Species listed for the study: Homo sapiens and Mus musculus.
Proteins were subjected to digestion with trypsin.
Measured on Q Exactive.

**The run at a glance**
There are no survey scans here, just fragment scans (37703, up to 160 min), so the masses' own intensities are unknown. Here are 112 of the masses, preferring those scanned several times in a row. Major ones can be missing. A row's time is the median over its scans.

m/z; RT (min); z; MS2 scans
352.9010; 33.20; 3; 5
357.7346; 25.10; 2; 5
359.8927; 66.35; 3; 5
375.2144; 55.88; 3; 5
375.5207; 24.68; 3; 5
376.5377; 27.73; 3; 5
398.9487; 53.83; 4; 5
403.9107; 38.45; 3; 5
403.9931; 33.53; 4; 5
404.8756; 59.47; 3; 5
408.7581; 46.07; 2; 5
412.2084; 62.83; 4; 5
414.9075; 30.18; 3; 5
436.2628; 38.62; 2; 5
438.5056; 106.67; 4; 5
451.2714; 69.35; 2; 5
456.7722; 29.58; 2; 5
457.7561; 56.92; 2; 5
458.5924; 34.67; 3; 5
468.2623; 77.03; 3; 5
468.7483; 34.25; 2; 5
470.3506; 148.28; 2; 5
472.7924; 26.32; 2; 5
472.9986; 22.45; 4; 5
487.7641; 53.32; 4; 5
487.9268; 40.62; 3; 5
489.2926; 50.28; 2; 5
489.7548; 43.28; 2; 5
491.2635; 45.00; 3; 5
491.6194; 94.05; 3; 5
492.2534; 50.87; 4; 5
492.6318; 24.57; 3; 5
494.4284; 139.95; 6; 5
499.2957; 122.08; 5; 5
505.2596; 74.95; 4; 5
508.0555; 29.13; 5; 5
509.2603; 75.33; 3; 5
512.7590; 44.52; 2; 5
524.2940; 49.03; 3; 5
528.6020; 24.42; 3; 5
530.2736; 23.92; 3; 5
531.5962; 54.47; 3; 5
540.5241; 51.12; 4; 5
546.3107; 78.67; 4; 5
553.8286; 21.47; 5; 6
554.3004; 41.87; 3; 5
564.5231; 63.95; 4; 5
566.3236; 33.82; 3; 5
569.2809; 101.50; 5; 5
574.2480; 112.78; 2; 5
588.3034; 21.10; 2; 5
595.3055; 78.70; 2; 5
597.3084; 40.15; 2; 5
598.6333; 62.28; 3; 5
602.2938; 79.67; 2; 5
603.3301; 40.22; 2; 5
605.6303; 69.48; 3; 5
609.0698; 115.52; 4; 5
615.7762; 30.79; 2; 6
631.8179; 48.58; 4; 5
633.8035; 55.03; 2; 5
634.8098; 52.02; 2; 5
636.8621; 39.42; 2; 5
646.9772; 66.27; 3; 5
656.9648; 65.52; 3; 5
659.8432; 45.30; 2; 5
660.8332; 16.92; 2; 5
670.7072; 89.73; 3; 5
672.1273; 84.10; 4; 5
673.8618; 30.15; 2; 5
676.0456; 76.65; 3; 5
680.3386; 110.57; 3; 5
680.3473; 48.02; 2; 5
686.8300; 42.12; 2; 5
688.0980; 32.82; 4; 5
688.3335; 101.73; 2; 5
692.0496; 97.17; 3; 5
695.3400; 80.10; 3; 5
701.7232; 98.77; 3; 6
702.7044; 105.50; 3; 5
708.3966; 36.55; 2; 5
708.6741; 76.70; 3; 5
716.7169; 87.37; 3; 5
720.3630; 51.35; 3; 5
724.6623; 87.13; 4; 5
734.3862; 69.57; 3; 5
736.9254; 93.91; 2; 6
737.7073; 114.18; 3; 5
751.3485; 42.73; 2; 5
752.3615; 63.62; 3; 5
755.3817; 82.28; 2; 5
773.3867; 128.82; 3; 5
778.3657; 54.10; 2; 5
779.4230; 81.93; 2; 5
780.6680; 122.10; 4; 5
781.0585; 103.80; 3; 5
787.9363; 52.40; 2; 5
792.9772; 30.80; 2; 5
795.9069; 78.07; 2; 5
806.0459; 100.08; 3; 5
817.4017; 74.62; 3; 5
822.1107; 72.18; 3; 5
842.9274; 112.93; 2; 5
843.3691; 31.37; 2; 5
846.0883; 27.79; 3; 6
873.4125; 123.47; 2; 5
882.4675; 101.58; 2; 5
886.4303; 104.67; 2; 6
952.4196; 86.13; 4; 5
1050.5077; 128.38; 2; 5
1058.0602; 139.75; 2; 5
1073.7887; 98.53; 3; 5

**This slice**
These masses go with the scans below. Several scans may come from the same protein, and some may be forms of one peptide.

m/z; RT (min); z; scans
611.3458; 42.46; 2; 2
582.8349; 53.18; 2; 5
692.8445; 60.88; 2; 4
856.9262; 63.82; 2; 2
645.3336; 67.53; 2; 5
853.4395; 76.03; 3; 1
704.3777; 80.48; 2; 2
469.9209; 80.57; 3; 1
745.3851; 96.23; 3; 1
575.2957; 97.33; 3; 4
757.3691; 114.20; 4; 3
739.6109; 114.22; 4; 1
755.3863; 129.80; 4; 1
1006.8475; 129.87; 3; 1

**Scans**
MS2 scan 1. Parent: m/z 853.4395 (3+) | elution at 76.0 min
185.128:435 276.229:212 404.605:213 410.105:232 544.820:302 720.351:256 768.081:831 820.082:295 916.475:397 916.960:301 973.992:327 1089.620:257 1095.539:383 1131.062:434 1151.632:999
Proposed sequence: ALLAN[Deamidated]QDSGEVQQDPKYQGLRAR
Chance of being right: 30%
Not ruled out: ALLANQ[Deamidated]DSGEVQQDPKYQGLRAR, 5%
Same sequence; the site is what is uncertain.
Fragment ions under the best match:
185.128 435 b(2)
276.229 212 ?
404.605 213 ?
410.105 232 ?
544.820 302 y(9)^2
720.351 256 ?
768.081 831 ?
820.082 295 ?
916.475 397 y(16)^2
916.960 301 ?
973.992 327 y(17)^2
1089.620 257 ?
1095.539 383 y(19)^2
1131.062 434 y(20)^2
1151.632 999 ?

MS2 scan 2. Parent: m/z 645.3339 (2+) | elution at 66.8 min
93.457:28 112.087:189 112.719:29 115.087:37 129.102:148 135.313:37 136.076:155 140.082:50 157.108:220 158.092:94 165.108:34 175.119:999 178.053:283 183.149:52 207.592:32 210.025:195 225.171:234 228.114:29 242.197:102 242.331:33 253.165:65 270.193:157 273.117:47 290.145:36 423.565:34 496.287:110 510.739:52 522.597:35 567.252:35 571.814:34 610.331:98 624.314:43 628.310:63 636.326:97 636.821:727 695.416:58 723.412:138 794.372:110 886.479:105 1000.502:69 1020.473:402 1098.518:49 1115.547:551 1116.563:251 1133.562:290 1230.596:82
Proposed sequence: RLPENLYNDR
Chance of being right: 99%
Fragment ions:
93.457 28 ?
112.087 189 immonium R-NH3
112.719 29 ?
115.087 37 ?
129.102 148 ?
135.313 37 ?
136.076 155 immonium Y
140.082 50 ?
157.108 220 y(1)-H2O
158.092 94 y(1)-NH3
165.108 34 ?
175.119 999 y(1)
178.053 283 ?
183.149 52 ?
207.592 32 ?
210.025 195 ?
225.171 234 ?
228.114 29 ?
242.197 102 a(2)
242.331 33 ?
253.165 65 b(2)-NH3
270.193 157 b(2)
273.117 47 y(2)-NH3
290.145 36 y(2)
423.565 34 ?
496.287 110 b(4)
510.739 52 y(8)^2
522.597 35 ?
567.252 35 y(4)
571.814 34 ?
610.331 98 b(5)
624.314 43 ?
628.310 63 ?
636.326 97 p-H2O^2
636.821 727 p-NH3^2
695.416 58 a(6)
723.412 138 b(6)
794.372 110 y(6)
886.479 105 b(7)
1000.502 69 ?
1020.473 402 y(8)
1098.518 49 b(9)-NH3
1115.547 551 b(9)
1116.563 251 ?
1133.562 290 y(9)
1230.596 82 ?

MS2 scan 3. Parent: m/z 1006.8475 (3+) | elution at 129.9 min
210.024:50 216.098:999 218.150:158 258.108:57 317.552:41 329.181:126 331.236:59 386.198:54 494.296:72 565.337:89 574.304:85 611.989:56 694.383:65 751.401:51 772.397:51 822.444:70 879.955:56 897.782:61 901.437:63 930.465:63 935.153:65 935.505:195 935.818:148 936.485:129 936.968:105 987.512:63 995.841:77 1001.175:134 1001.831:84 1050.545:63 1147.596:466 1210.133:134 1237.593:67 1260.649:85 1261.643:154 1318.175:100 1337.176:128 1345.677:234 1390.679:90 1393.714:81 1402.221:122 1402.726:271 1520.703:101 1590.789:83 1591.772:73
Proposed sequence: SQIGNTESELKKLAEENPDLQEAYIAK
Chance of being right: 99%
Fragment ions:
210.024 50 ?
216.098 999 b(2)
218.150 158 y(2)
258.108 57 internal QE
317.552 41 ?
329.181 126 b(3)
331.236 59 y(3)
386.198 54 b(4)
494.296 72 y(4)
565.337 89 y(5)
574.304 85 y(10)^2
611.989 56 ?
694.383 65 y(6)
751.401 51 ?
772.397 51 ?
822.444 70 y(7)
879.955 56 ?
897.782 61 ?
901.437 63 ?
930.465 63 ?
935.153 65 y(25)^3
935.505 195 y(8)
935.818 148 ?
936.485 129 b(17)^2
936.968 105 ?
987.512 63 ?
995.841 77 ?
1001.175 134 p-NH3^3
1001.831 84 ?
1050.545 63 y(9)
1147.596 466 y(10)
1210.133 134 ?
1237.593 67 ?
1260.649 85 ?
1261.643 154 y(11)
1318.175 100 ?
1337.176 128 y(24)-NH3^2
1345.677 234 y(24)^2
1390.679 90 y(12)
1393.714 81 y(25)-NH3^2
1402.221 122 y(25)^2
1402.726 271 y(25)^2+i
1520.703 101 ?
1590.789 83 y(14)
1591.772 73 ?

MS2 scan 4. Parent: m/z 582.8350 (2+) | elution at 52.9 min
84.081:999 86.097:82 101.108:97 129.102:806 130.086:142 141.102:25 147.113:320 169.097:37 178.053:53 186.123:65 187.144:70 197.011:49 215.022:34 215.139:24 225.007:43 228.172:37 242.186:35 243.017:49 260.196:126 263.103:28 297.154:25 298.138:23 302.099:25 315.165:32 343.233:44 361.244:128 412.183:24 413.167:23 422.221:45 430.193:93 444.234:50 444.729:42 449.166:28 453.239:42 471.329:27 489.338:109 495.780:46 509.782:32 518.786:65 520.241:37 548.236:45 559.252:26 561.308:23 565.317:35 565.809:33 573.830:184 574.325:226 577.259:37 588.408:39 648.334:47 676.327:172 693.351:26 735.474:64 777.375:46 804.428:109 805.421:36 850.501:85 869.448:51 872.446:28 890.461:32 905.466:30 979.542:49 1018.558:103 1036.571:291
Proposed sequence: KGEDFVKTLK
Chance of being right: 99%
Fragment ions:
84.081 999 immonium K-NH3
86.097 82 immonium L/I
101.108 97 a(1)
129.102 806 y(1)-H2O
130.086 142 y(1)-NH3
141.102 25 ?
147.113 320 y(1)
169.097 37 b(2)-NH3
178.053 53 ?
186.123 65 b(2)
187.144 70 internal TL-CO
197.011 49 ?
215.022 34 ?
215.139 24 internal TL
225.007 43 ?
228.172 37 internal VK
242.186 35 y(2)-H2O
243.017 49 ?
260.196 126 y(2)
263.103 28 internal DF
297.154 25 b(3)-H2O
298.138 23 b(3)-NH3
302.099 25 internal GED
315.165 32 b(3)
343.233 44 y(3)-H2O
361.244 128 y(3)
412.183 24 b(4)-H2O
413.167 23 b(4)-NH3
422.221 45 ?
430.193 93 b(4)
444.234 50 b(8)-H2O^2
444.729 42 b(8)-NH3^2
449.166 28 internal GEDF
453.239 42 b(8)^2
471.329 27 y(4)-H2O
489.338 109 y(4)
495.780 46 ?
509.782 32 b(9)^2
518.786 65 y(9)^2
520.241 37 ?
548.236 45 ?
559.252 26 b(5)-H2O
561.308 23 ?
565.317 35 ?
565.809 33 ?
573.830 184 p-H2O^2
574.325 226 p-NH3^2
577.259 37 b(5)
588.408 39 y(5)
648.334 47 a(6)
676.327 172 b(6)
693.351 26 ?
735.474 64 y(6)
777.375 46 ?
804.428 109 b(7)
805.421 36 ?
850.501 85 y(7)
869.448 51 ?
872.446 28 ?
890.461 32 ?
905.466 30 b(8)
979.542 49 y(8)
1018.558 103 b(9)
1036.571 291 y(9)

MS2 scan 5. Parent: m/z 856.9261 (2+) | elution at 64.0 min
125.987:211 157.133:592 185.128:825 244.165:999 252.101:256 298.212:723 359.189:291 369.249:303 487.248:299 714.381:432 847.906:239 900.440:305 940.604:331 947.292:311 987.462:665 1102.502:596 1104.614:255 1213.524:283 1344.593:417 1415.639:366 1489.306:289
Proposed sequence: ALLANQDSGEVQQDPK
Chance of being right: 99%
Fragment ions:
125.987 211 ?
157.133 592 a(2)
185.128 825 b(2)
244.165 999 y(2)
252.101 256 ?
298.212 723 b(3)
359.189 291 y(3)
369.249 303 b(4)
487.248 299 y(4)
714.381 432 y(6)
847.906 239 p-H2O^2
900.440 305 y(8)
940.604 331 ?
947.292 311 ?
987.462 665 y(9)
1102.502 596 y(10)
1104.614 255 ?
1213.524 283 y(11)-NH3
1344.593 417 y(12)
1415.639 366 y(13)
1489.306 289 ?

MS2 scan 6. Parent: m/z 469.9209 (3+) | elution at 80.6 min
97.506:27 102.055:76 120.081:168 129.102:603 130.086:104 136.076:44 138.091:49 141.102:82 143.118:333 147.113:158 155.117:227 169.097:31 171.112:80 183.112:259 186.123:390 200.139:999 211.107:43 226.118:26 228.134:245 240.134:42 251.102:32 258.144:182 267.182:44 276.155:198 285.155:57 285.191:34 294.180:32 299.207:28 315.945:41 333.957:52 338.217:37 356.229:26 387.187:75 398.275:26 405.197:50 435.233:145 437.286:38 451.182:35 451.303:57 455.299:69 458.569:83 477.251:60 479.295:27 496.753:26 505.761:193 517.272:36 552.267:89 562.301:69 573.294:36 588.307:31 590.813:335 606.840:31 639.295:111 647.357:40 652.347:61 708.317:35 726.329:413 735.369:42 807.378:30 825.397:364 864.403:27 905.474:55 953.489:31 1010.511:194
Proposed sequence: NLGIGKVSSFEEK
Chance of being right: 99%
Fragment ions:
97.506 27 ?
102.055 76 immonium E
120.081 168 immonium F
129.102 603 y(1)-H2O
130.086 104 y(1)-NH3
136.076 44 ?
138.091 49 ?
141.102 82 ?
143.118 333 internal LG-CO
147.113 158 y(1)
155.117 227 ?
169.097 31 ?
171.112 80 internal LG
183.112 259 ?
186.123 390 internal GK
200.139 999 a(2)
211.107 43 b(2)-NH3
226.118 26 ?
228.134 245 b(2)
240.134 42 ?
251.102 32 ?
258.144 182 y(2)-H2O
267.182 44 ?
276.155 198 y(2)
285.155 57 b(3)
285.191 34 internal GKV
294.180 32 ?
299.207 28 internal IGK
315.945 41 ?
333.957 52 ?
338.217 37 ?
356.229 26 internal GIGK
387.187 75 y(3)-H2O
398.275 26 internal IGKV
405.197 50 y(3)
435.233 145 ?
437.286 38 ?
451.182 35 internal SSFE
451.303 57 ?
455.299 69 ?
458.569 83 ?
477.251 60 y(8)^2
479.295 27 ?
496.753 26 y(9)-H2O^2
505.761 193 y(9)^2
517.272 36 ?
552.267 89 y(4)
562.301 69 y(10)^2
573.294 36 ?
588.307 31 ?
590.813 335 y(11)^2
606.840 31 ?
639.295 111 y(5)
647.357 40 y(12)^2
652.347 61 ?
708.317 35 y(6)-H2O
726.329 413 y(6)
735.369 42 ?
807.378 30 ?
825.397 364 y(7)
864.403 27 ?
905.474 55 ?
953.489 31 y(8)
1010.511 194 y(9)

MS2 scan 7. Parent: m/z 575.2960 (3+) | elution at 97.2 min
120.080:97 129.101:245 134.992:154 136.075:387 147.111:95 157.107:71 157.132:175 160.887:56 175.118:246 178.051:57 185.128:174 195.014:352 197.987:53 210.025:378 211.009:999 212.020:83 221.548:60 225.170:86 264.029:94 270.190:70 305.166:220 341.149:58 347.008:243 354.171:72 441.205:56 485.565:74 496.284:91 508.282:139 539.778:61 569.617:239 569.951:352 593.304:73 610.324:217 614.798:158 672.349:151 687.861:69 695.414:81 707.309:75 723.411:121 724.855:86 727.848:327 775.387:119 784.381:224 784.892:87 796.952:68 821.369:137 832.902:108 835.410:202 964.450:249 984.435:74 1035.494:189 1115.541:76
Against scan 2, the neutral mass is about 434.21 Da heavier. Shared peaks include scan 2's b(2), b(4), b(5), b(6), b(9) and y(1). Moved by the same mass, divided by the ion's charge: that scan's y(8)^2 to 727.848 (y(11)^2 here).
Proposed sequence: RLPENLYNDRMFR
Chance of being right: 99%
Fragment ions:
120.080 97 immonium F
129.101 245 ?
134.992 154 ?
136.075 387 immonium Y
147.111 95 ?
157.107 71 y(1)-H2O
157.132 175 ?
160.887 56 ?
175.118 246 y(1)
178.051 57 ?
185.128 174 ?
195.014 352 ?
197.987 53 ?
210.025 378 ?
211.009 999 ?
212.020 83 ?
221.548 60 ?
225.170 86 ?
264.029 94 ?
270.190 70 b(2)
305.166 220 y(4)^2
341.149 58 ?
347.008 243 ?
354.171 72 y(5)-NH3^2
441.205 56 ?
485.565 74 y(11)^3
496.284 91 b(4)
508.282 139 ?
539.778 61 ?
569.617 239 p-NH3^3
569.951 352 p-NH3^3+i
593.304 73 b(5)-NH3
610.324 217 b(5)
614.798 158 y(9)^2
672.349 151 ?
687.861 69 ?
695.414 81 a(6)
707.309 75 ?
723.411 121 b(6)
724.855 86 ?
727.848 327 y(11)^2
775.387 119 b(12)^2
784.381 224 y(12)^2
784.892 87 ?
796.952 68 ?
821.369 137 y(6)-NH3
832.902 108 ?
835.410 202 ?
964.450 249 ?
984.435 74 y(7)-NH3
1035.494 189 ?
1115.541 76 b(9)

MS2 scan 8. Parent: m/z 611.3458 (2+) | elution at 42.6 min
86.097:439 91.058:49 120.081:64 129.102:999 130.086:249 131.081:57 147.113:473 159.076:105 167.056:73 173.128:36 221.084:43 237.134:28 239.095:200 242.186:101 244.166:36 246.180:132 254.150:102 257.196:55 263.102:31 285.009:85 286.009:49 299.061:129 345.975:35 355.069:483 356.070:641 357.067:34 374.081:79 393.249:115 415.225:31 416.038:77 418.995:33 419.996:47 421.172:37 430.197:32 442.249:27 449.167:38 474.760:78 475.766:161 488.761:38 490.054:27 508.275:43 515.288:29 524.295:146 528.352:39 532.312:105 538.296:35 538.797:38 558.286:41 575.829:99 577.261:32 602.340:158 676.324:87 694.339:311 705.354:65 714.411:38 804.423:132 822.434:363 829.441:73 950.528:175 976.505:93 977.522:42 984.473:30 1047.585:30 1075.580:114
Proposed sequence: ASIKKGEDFVK
Chance of being right: 99%
Fragment ions:
86.097 439 immonium L/I
91.058 49 ?
120.081 64 immonium F
129.102 999 y(1)-H2O
130.086 249 y(1)-NH3
131.081 57 a(2)
147.113 473 y(1)
159.076 105 b(2)
167.056 73 ?
173.128 36 ?
221.084 43 ?
237.134 28 ?
239.095 200 ?
242.186 101 internal IK
244.166 36 a(3)
246.180 132 y(2)
254.150 102 b(3)-H2O
257.196 55 internal KK
263.102 31 internal DF
285.009 85 ?
286.009 49 ?
299.061 129 ?
345.975 35 ?
355.069 483 ?
356.070 641 ?
357.067 34 ?
374.081 79 ?
393.249 115 y(3)
415.225 31 b(8)^2
416.038 77 ?
418.995 33 ?
419.996 47 ?
421.172 37 ?
430.197 32 ?
442.249 27 ?
449.167 38 internal GEDF
474.760 78 ?
475.766 161 y(8)^2
488.761 38 b(9)^2
490.054 27 ?
508.275 43 y(4)
515.288 29 ?
524.295 146 ?
528.352 39 b(5)
532.312 105 y(9)^2
538.296 35 b(10)^2
538.797 38 b(10)^2+i
558.286 41 ?
575.829 99 y(10)^2
577.261 32 ?
602.340 158 p-H2O^2
676.324 87 y(6)-H2O
694.339 311 y(6)
705.354 65 ?
714.411 38 b(7)
804.423 132 y(7)-H2O
822.434 363 y(7)
829.441 73 b(8)
950.528 175 y(8)
976.505 93 b(9)
977.522 42 ?
984.473 30 ?
1047.585 30 a(10)
1075.580 114 b(10)

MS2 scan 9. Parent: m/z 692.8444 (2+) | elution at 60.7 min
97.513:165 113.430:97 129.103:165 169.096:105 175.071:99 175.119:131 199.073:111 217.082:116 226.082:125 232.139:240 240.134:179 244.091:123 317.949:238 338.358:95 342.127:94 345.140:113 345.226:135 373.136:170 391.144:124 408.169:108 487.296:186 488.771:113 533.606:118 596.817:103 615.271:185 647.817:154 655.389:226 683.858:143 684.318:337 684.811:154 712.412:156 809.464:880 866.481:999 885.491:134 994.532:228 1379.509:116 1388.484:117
Proposed sequence: SSSEQGPGPAAALGR
Chance of being right: 99%
Fragment ions:
97.513 165 ?
113.430 97 ?
129.103 165 ?
169.096 105 internal PA
175.071 99 b(2)
175.119 131 y(1)
199.073 111 internal SE-H2O
217.082 116 internal SE
226.082 125 ?
232.139 240 y(2)
240.134 179 internal PAA
244.091 123 b(3)-H2O
317.949 238 ?
338.358 95 ?
342.127 94 ?
345.140 113 internal SEQ
345.226 135 y(3)
373.136 170 b(4)-H2O
391.144 124 b(4)
408.169 108 ?
487.296 186 y(5)
488.771 113 ?
533.606 118 ?
596.817 103 y(13)-H2O^2
615.271 185 ?
647.817 154 ?
655.389 226 y(7)
683.858 143 ?
684.318 337 p-NH3^2
684.811 154 ?
712.412 156 y(8)
809.464 880 y(9)
866.481 999 y(10)
885.491 134 ?
994.532 228 y(11)
1379.509 116 ?
1388.484 117 ?

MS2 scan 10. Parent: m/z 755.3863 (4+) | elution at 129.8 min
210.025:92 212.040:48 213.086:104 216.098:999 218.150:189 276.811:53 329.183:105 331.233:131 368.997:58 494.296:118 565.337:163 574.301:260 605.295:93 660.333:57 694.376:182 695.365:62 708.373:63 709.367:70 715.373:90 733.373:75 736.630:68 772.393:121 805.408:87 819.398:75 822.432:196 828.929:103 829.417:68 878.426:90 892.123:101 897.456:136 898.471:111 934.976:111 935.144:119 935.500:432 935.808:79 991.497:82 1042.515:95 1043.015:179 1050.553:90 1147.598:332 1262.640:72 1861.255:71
Same neutral mass as scan 3, in a different charge state and at about the same time. Shared peaks include that scan's y(4), y(5), y(6), y(7), y(9), y(10), y(10)^2 and y(25)^3.
Proposed sequence: SQIGNTESELKKLAEENPDLQEAYIAK
Chance of being right: 90%
Fragment ions:
210.025 92 ?
212.040 48 ?
213.086 104 internal PD
216.098 999 b(2)
218.150 189 y(2)
276.811 53 ?
329.183 105 b(3)
331.233 131 y(3)
368.997 58 ?
494.296 118 y(4)
565.337 163 y(5)
574.301 260 y(10)^2
605.295 93 ?
660.333 57 ?
694.376 182 y(6)
695.365 62 ?
708.373 63 ?
709.367 70 ?
715.373 90 ?
733.373 75 ?
736.630 68 ?
772.393 121 ?
805.408 87 y(7)-NH3
819.398 75 ?
822.432 196 y(7)
828.929 103 ?
829.417 68 ?
878.426 90 ?
892.123 101 ?
897.456 136 y(24)^3
898.471 111 ?
934.976 111 ?
935.144 119 y(25)^3
935.500 432 ?
935.808 79 ?
991.497 82 ?
1042.515 95 b(19)^2
1043.015 179 b(19)^2+i
1050.553 90 y(9)
1147.598 332 y(10)
1262.640 72 ?
1861.255 71 ?

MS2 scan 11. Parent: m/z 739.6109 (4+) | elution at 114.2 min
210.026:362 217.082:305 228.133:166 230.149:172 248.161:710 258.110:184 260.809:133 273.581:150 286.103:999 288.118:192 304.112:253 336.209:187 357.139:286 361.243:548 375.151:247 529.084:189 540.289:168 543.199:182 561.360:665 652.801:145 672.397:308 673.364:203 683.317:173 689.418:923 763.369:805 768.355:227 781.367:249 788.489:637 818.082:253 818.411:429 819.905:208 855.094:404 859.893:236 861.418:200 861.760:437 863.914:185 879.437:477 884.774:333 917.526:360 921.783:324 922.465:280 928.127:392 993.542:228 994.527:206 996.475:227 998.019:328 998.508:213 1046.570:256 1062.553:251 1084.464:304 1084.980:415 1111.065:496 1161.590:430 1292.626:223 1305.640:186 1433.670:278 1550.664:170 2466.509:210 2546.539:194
Proposed sequence: SEAAESGSPETKKPTFM[Oxidation]DEEVQSILTK
Chance of being right: 50%
Not ruled out: SEAAESGSP[Oxidation]ETKKPTFMDEEVQSILTK, 35%
Same sequence; the site is what is uncertain.
Fragment ions under the best match:
210.026 362 ?
217.082 305 b(2)
228.133 166 ?
230.149 172 y(2)-H2O
248.161 710 y(2)
258.110 184 ?
260.809 133 ?
273.581 150 ?
286.103 999 ?
288.118 192 b(3)
304.112 253 ?
336.209 187 y(6)-H2O^2
357.139 286 ?
361.243 548 y(3)
375.151 247 ?
529.084 189 ?
540.289 168 ?
543.199 182 ?
561.360 665 y(5)
652.801 145 ?
672.397 308 y(6)-NH3
673.364 203 ?
683.317 173 ?
689.418 923 y(6)
763.369 805 ?
768.355 227 ?
781.367 249 ?
788.489 637 y(7)
818.082 253 ?
818.411 429 y(14)-H2O^2
819.905 208 ?
855.094 404 ?
859.893 236 ?
861.418 200 ?
861.760 437 ?
863.914 185 ?
879.437 477 ?
884.774 333 ?
917.526 360 y(8)
921.783 324 ?
922.465 280 ?
928.127 392 ?
993.542 228 ?
994.527 206 ?
996.475 227 ?
998.019 328 ?
998.508 213 ?
1046.570 256 y(9)
1062.553 251 ?
1084.464 304 b(20)^2
1084.980 415 ?
1111.065 496 ?
1161.590 430 y(10)
1292.626 223 ?
1305.640 186 ?
1433.670 278 ?
1550.664 170 ?
2466.509 210 ?
2546.539 194 ?

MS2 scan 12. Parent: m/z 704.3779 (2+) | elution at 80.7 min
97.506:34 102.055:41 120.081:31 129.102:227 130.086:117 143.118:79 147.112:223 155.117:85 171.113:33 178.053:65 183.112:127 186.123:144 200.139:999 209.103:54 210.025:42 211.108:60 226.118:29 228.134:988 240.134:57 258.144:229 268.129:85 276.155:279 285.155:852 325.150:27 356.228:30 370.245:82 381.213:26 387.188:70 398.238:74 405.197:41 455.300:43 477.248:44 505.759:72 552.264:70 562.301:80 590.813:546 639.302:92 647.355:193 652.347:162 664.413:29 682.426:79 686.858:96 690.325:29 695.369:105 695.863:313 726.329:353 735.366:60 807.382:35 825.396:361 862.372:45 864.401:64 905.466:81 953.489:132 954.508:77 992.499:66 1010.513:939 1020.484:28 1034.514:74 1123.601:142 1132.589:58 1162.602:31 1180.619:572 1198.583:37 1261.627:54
Same neutral mass as scan 6, at another charge and at about the same time. Shared peaks include scan 6's y(7), y(8), y(8)^2, y(9), y(9)^2, y(10)^2, y(11)^2 and y(12)^2.
Proposed sequence: NLGIGKVSSFEEK
Chance of being right: 99%
Fragment ions:
97.506 34 ?
102.055 41 immonium E
120.081 31 immonium F
129.102 227 y(1)-H2O
130.086 117 y(1)-NH3
143.118 79 internal LG-CO
147.112 223 y(1)
155.117 85 ?
171.113 33 internal LG
178.053 65 ?
183.112 127 ?
186.123 144 internal GK
200.139 999 a(2)
209.103 54 ?
210.025 42 ?
211.108 60 b(2)-NH3
226.118 29 ?
228.134 988 b(2)
240.134 57 ?
258.144 229 y(2)-H2O
268.129 85 b(3)-NH3
276.155 279 y(2)
285.155 852 b(3)
325.150 27 ?
356.228 30 internal GIGK
370.245 82 a(4)
381.213 26 b(4)-NH3
387.188 70 y(3)-H2O
398.238 74 b(4)
405.197 41 y(3)
455.300 43 ?
477.248 44 y(8)^2
505.759 72 y(9)^2
552.264 70 y(4)
562.301 80 y(10)^2
590.813 546 y(11)^2
639.302 92 y(5)
647.355 193 y(12)^2
652.347 162 ?
664.413 29 b(7)-H2O
682.426 79 b(7)
686.858 96 ?
690.325 29 ?
695.369 105 p-H2O^2
695.863 313 p-NH3^2
726.329 353 y(6)
735.366 60 ?
807.382 35 y(7)-H2O
825.396 361 y(7)
862.372 45 ?
864.401 64 ?
905.466 81 ?
953.489 132 y(8)
954.508 77 ?
992.499 66 y(9)-H2O
1010.513 939 y(9)
1020.484 28 ?
1034.514 74 ?
1123.601 142 y(10)
1132.589 58 b(11)
1162.602 31 y(11)-H2O
1180.619 572 y(11)
1198.583 37 ?
1261.627 54 ?

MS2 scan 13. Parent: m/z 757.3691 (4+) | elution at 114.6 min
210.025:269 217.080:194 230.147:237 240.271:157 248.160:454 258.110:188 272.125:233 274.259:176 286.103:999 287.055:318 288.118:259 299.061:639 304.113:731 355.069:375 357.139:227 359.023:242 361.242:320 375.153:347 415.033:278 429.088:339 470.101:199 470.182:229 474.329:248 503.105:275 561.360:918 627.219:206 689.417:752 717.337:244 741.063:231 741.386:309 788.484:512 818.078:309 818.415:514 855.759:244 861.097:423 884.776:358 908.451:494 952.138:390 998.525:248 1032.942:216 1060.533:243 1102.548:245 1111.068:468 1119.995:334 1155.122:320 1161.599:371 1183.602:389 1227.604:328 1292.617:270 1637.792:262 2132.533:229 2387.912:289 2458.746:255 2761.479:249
Proposed sequence: SSEAAESGSPETKKPTFMDEEVQSILTK
Chance of being right: 99%
Fragment ions:
210.025 269 ?
217.080 194 internal SE
230.147 237 y(2)-H2O
240.271 157 ?
248.160 454 y(2)
258.110 188 ?
272.125 233 internal EAA
274.259 176 ?
286.103 999 b(3)-H2O
287.055 318 ?
288.118 259 internal SEA
299.061 639 ?
304.113 731 b(3)
355.069 375 ?
357.139 227 b(4)-H2O
359.023 242 ?
361.242 320 y(3)
375.153 347 b(4)
415.033 278 ?
429.088 339 ?
470.101 199 ?
470.182 229 ?
474.329 248 y(4)
503.105 275 ?
561.360 918 y(5)
627.219 206 ?
689.417 752 y(6)
717.337 244 ?
741.063 231 y(19)^3
741.386 309 ?
788.484 512 y(7)
818.078 309 y(22)^3
818.415 514 y(22)^3+i
855.759 244 ?
861.097 423 y(23)^3
884.776 358 y(24)^3
908.451 494 y(25)^3
952.138 390 ?
998.525 248 ?
1032.942 216 ?
1060.533 243 ?
1102.548 245 y(19)-NH3^2
1111.068 468 y(19)^2
1119.995 334 b(21)^2
1155.122 320 ?
1161.599 371 y(10)
1183.602 389 ?
1227.604 328 ?
1292.617 270 y(11)
1637.792 262 y(14)
2132.533 229 ?
2387.912 289 ?
2458.746 255 ?
2761.479 249 ?

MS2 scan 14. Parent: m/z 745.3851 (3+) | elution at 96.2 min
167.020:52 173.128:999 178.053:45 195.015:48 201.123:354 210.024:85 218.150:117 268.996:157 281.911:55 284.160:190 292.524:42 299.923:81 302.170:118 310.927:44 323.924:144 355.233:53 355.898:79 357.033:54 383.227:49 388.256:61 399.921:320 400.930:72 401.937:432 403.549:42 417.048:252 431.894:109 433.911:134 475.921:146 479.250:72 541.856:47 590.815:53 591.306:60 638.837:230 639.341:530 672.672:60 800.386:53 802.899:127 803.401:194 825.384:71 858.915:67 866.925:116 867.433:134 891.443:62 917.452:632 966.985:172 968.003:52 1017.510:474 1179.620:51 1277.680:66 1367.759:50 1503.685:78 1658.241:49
Proposed sequence: SITVTQDEGIRPSTTMEGLAK
Chance of being right: 90%
Fragment ions:
167.020 52 ?
173.128 999 a(2)
178.053 45 ?
195.015 48 ?
201.123 354 b(2)
210.024 85 ?
218.150 117 y(2)
268.996 157 ?
281.911 55 ?
284.160 190 b(3)-H2O
292.524 42 ?
299.923 81 ?
302.170 118 b(3)
310.927 44 ?
323.924 144 ?
355.233 53 ?
355.898 79 ?
357.033 54 ?
383.227 49 b(4)-H2O
388.256 61 y(4)
399.921 320 ?
400.930 72 ?
401.937 432 ?
403.549 42 ?
417.048 252 ?
431.894 109 ?
433.911 134 ?
475.921 146 ?
479.250 72 ?
541.856 47 ?
590.815 53 ?
591.306 60 ?
638.837 230 ?
639.341 530 ?
672.672 60 ?
800.386 53 ?
802.899 127 y(15)^2
803.401 194 y(15)^2+i
825.384 71 ?
858.915 67 ?
866.925 116 y(16)^2
867.433 134 y(16)^2+i
891.443 62 ?
917.452 632 y(17)^2
966.985 172 y(18)^2
968.003 52 ?
1017.510 474 y(19)^2
1179.620 51 ?
1277.680 66 ?
1367.759 50 ?
1503.685 78 ?
1658.241 49 ?

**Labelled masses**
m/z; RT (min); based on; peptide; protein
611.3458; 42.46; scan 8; ASIKKGEDFVK; MDH2
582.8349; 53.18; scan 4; KGEDFVKTLK; MDH2
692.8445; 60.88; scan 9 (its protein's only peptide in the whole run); SSSEQGPGPAAALGR; DNLZ (rests on one peptide)
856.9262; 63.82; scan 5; ALLANQDSGEVQQDPK; SARS2
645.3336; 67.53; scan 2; RLPENLYNDR; UQCRB
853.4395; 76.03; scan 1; ALLAN[Deamidated]QDSGEVQQDPKYQGLRAR (only a guess); SARS2, if the peptide is right
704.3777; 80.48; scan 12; NLGIGKVSSFEEK; MDH2
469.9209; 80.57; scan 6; NLGIGKVSSFEEK; MDH2
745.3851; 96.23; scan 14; SITVTQDEGIRPSTTMEGLAK; ACAA1
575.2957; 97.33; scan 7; RLPENLYNDRMFR; UQCRB
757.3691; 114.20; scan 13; SSEAAESGSPETKKPTFMDEEVQSILTK; MRPS22
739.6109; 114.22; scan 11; SEAAESGSPETKKPTFM[Oxidation]DEEVQSILTK (site uncertain); MRPS22
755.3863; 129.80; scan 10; SQIGNTESELKKLAEENPDLQEAYIAK; GDAP1
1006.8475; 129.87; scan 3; SQIGNTESELKKLAEENPDLQEAYIAK; GDAP1

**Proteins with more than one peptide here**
- Scans 2 and 7: 2 peptides of Cytochrome b-c1 complex subunit 7 (UQCRB, P14927). These scans cover residues 50-62 of its 111 residues.
- Scans 4, 6, 8 and 12: 3 peptides of Malate dehydrogenase, mitochondrial (MDH2, P40926). These scans cover residues 302-314 and 325-338 of its 338 residues.
- Scans 11 and 13: 2 peptides of Small ribosomal subunit protein mS22 (MRPS22, P82650). These scans cover residues 54-81 of its 360 residues.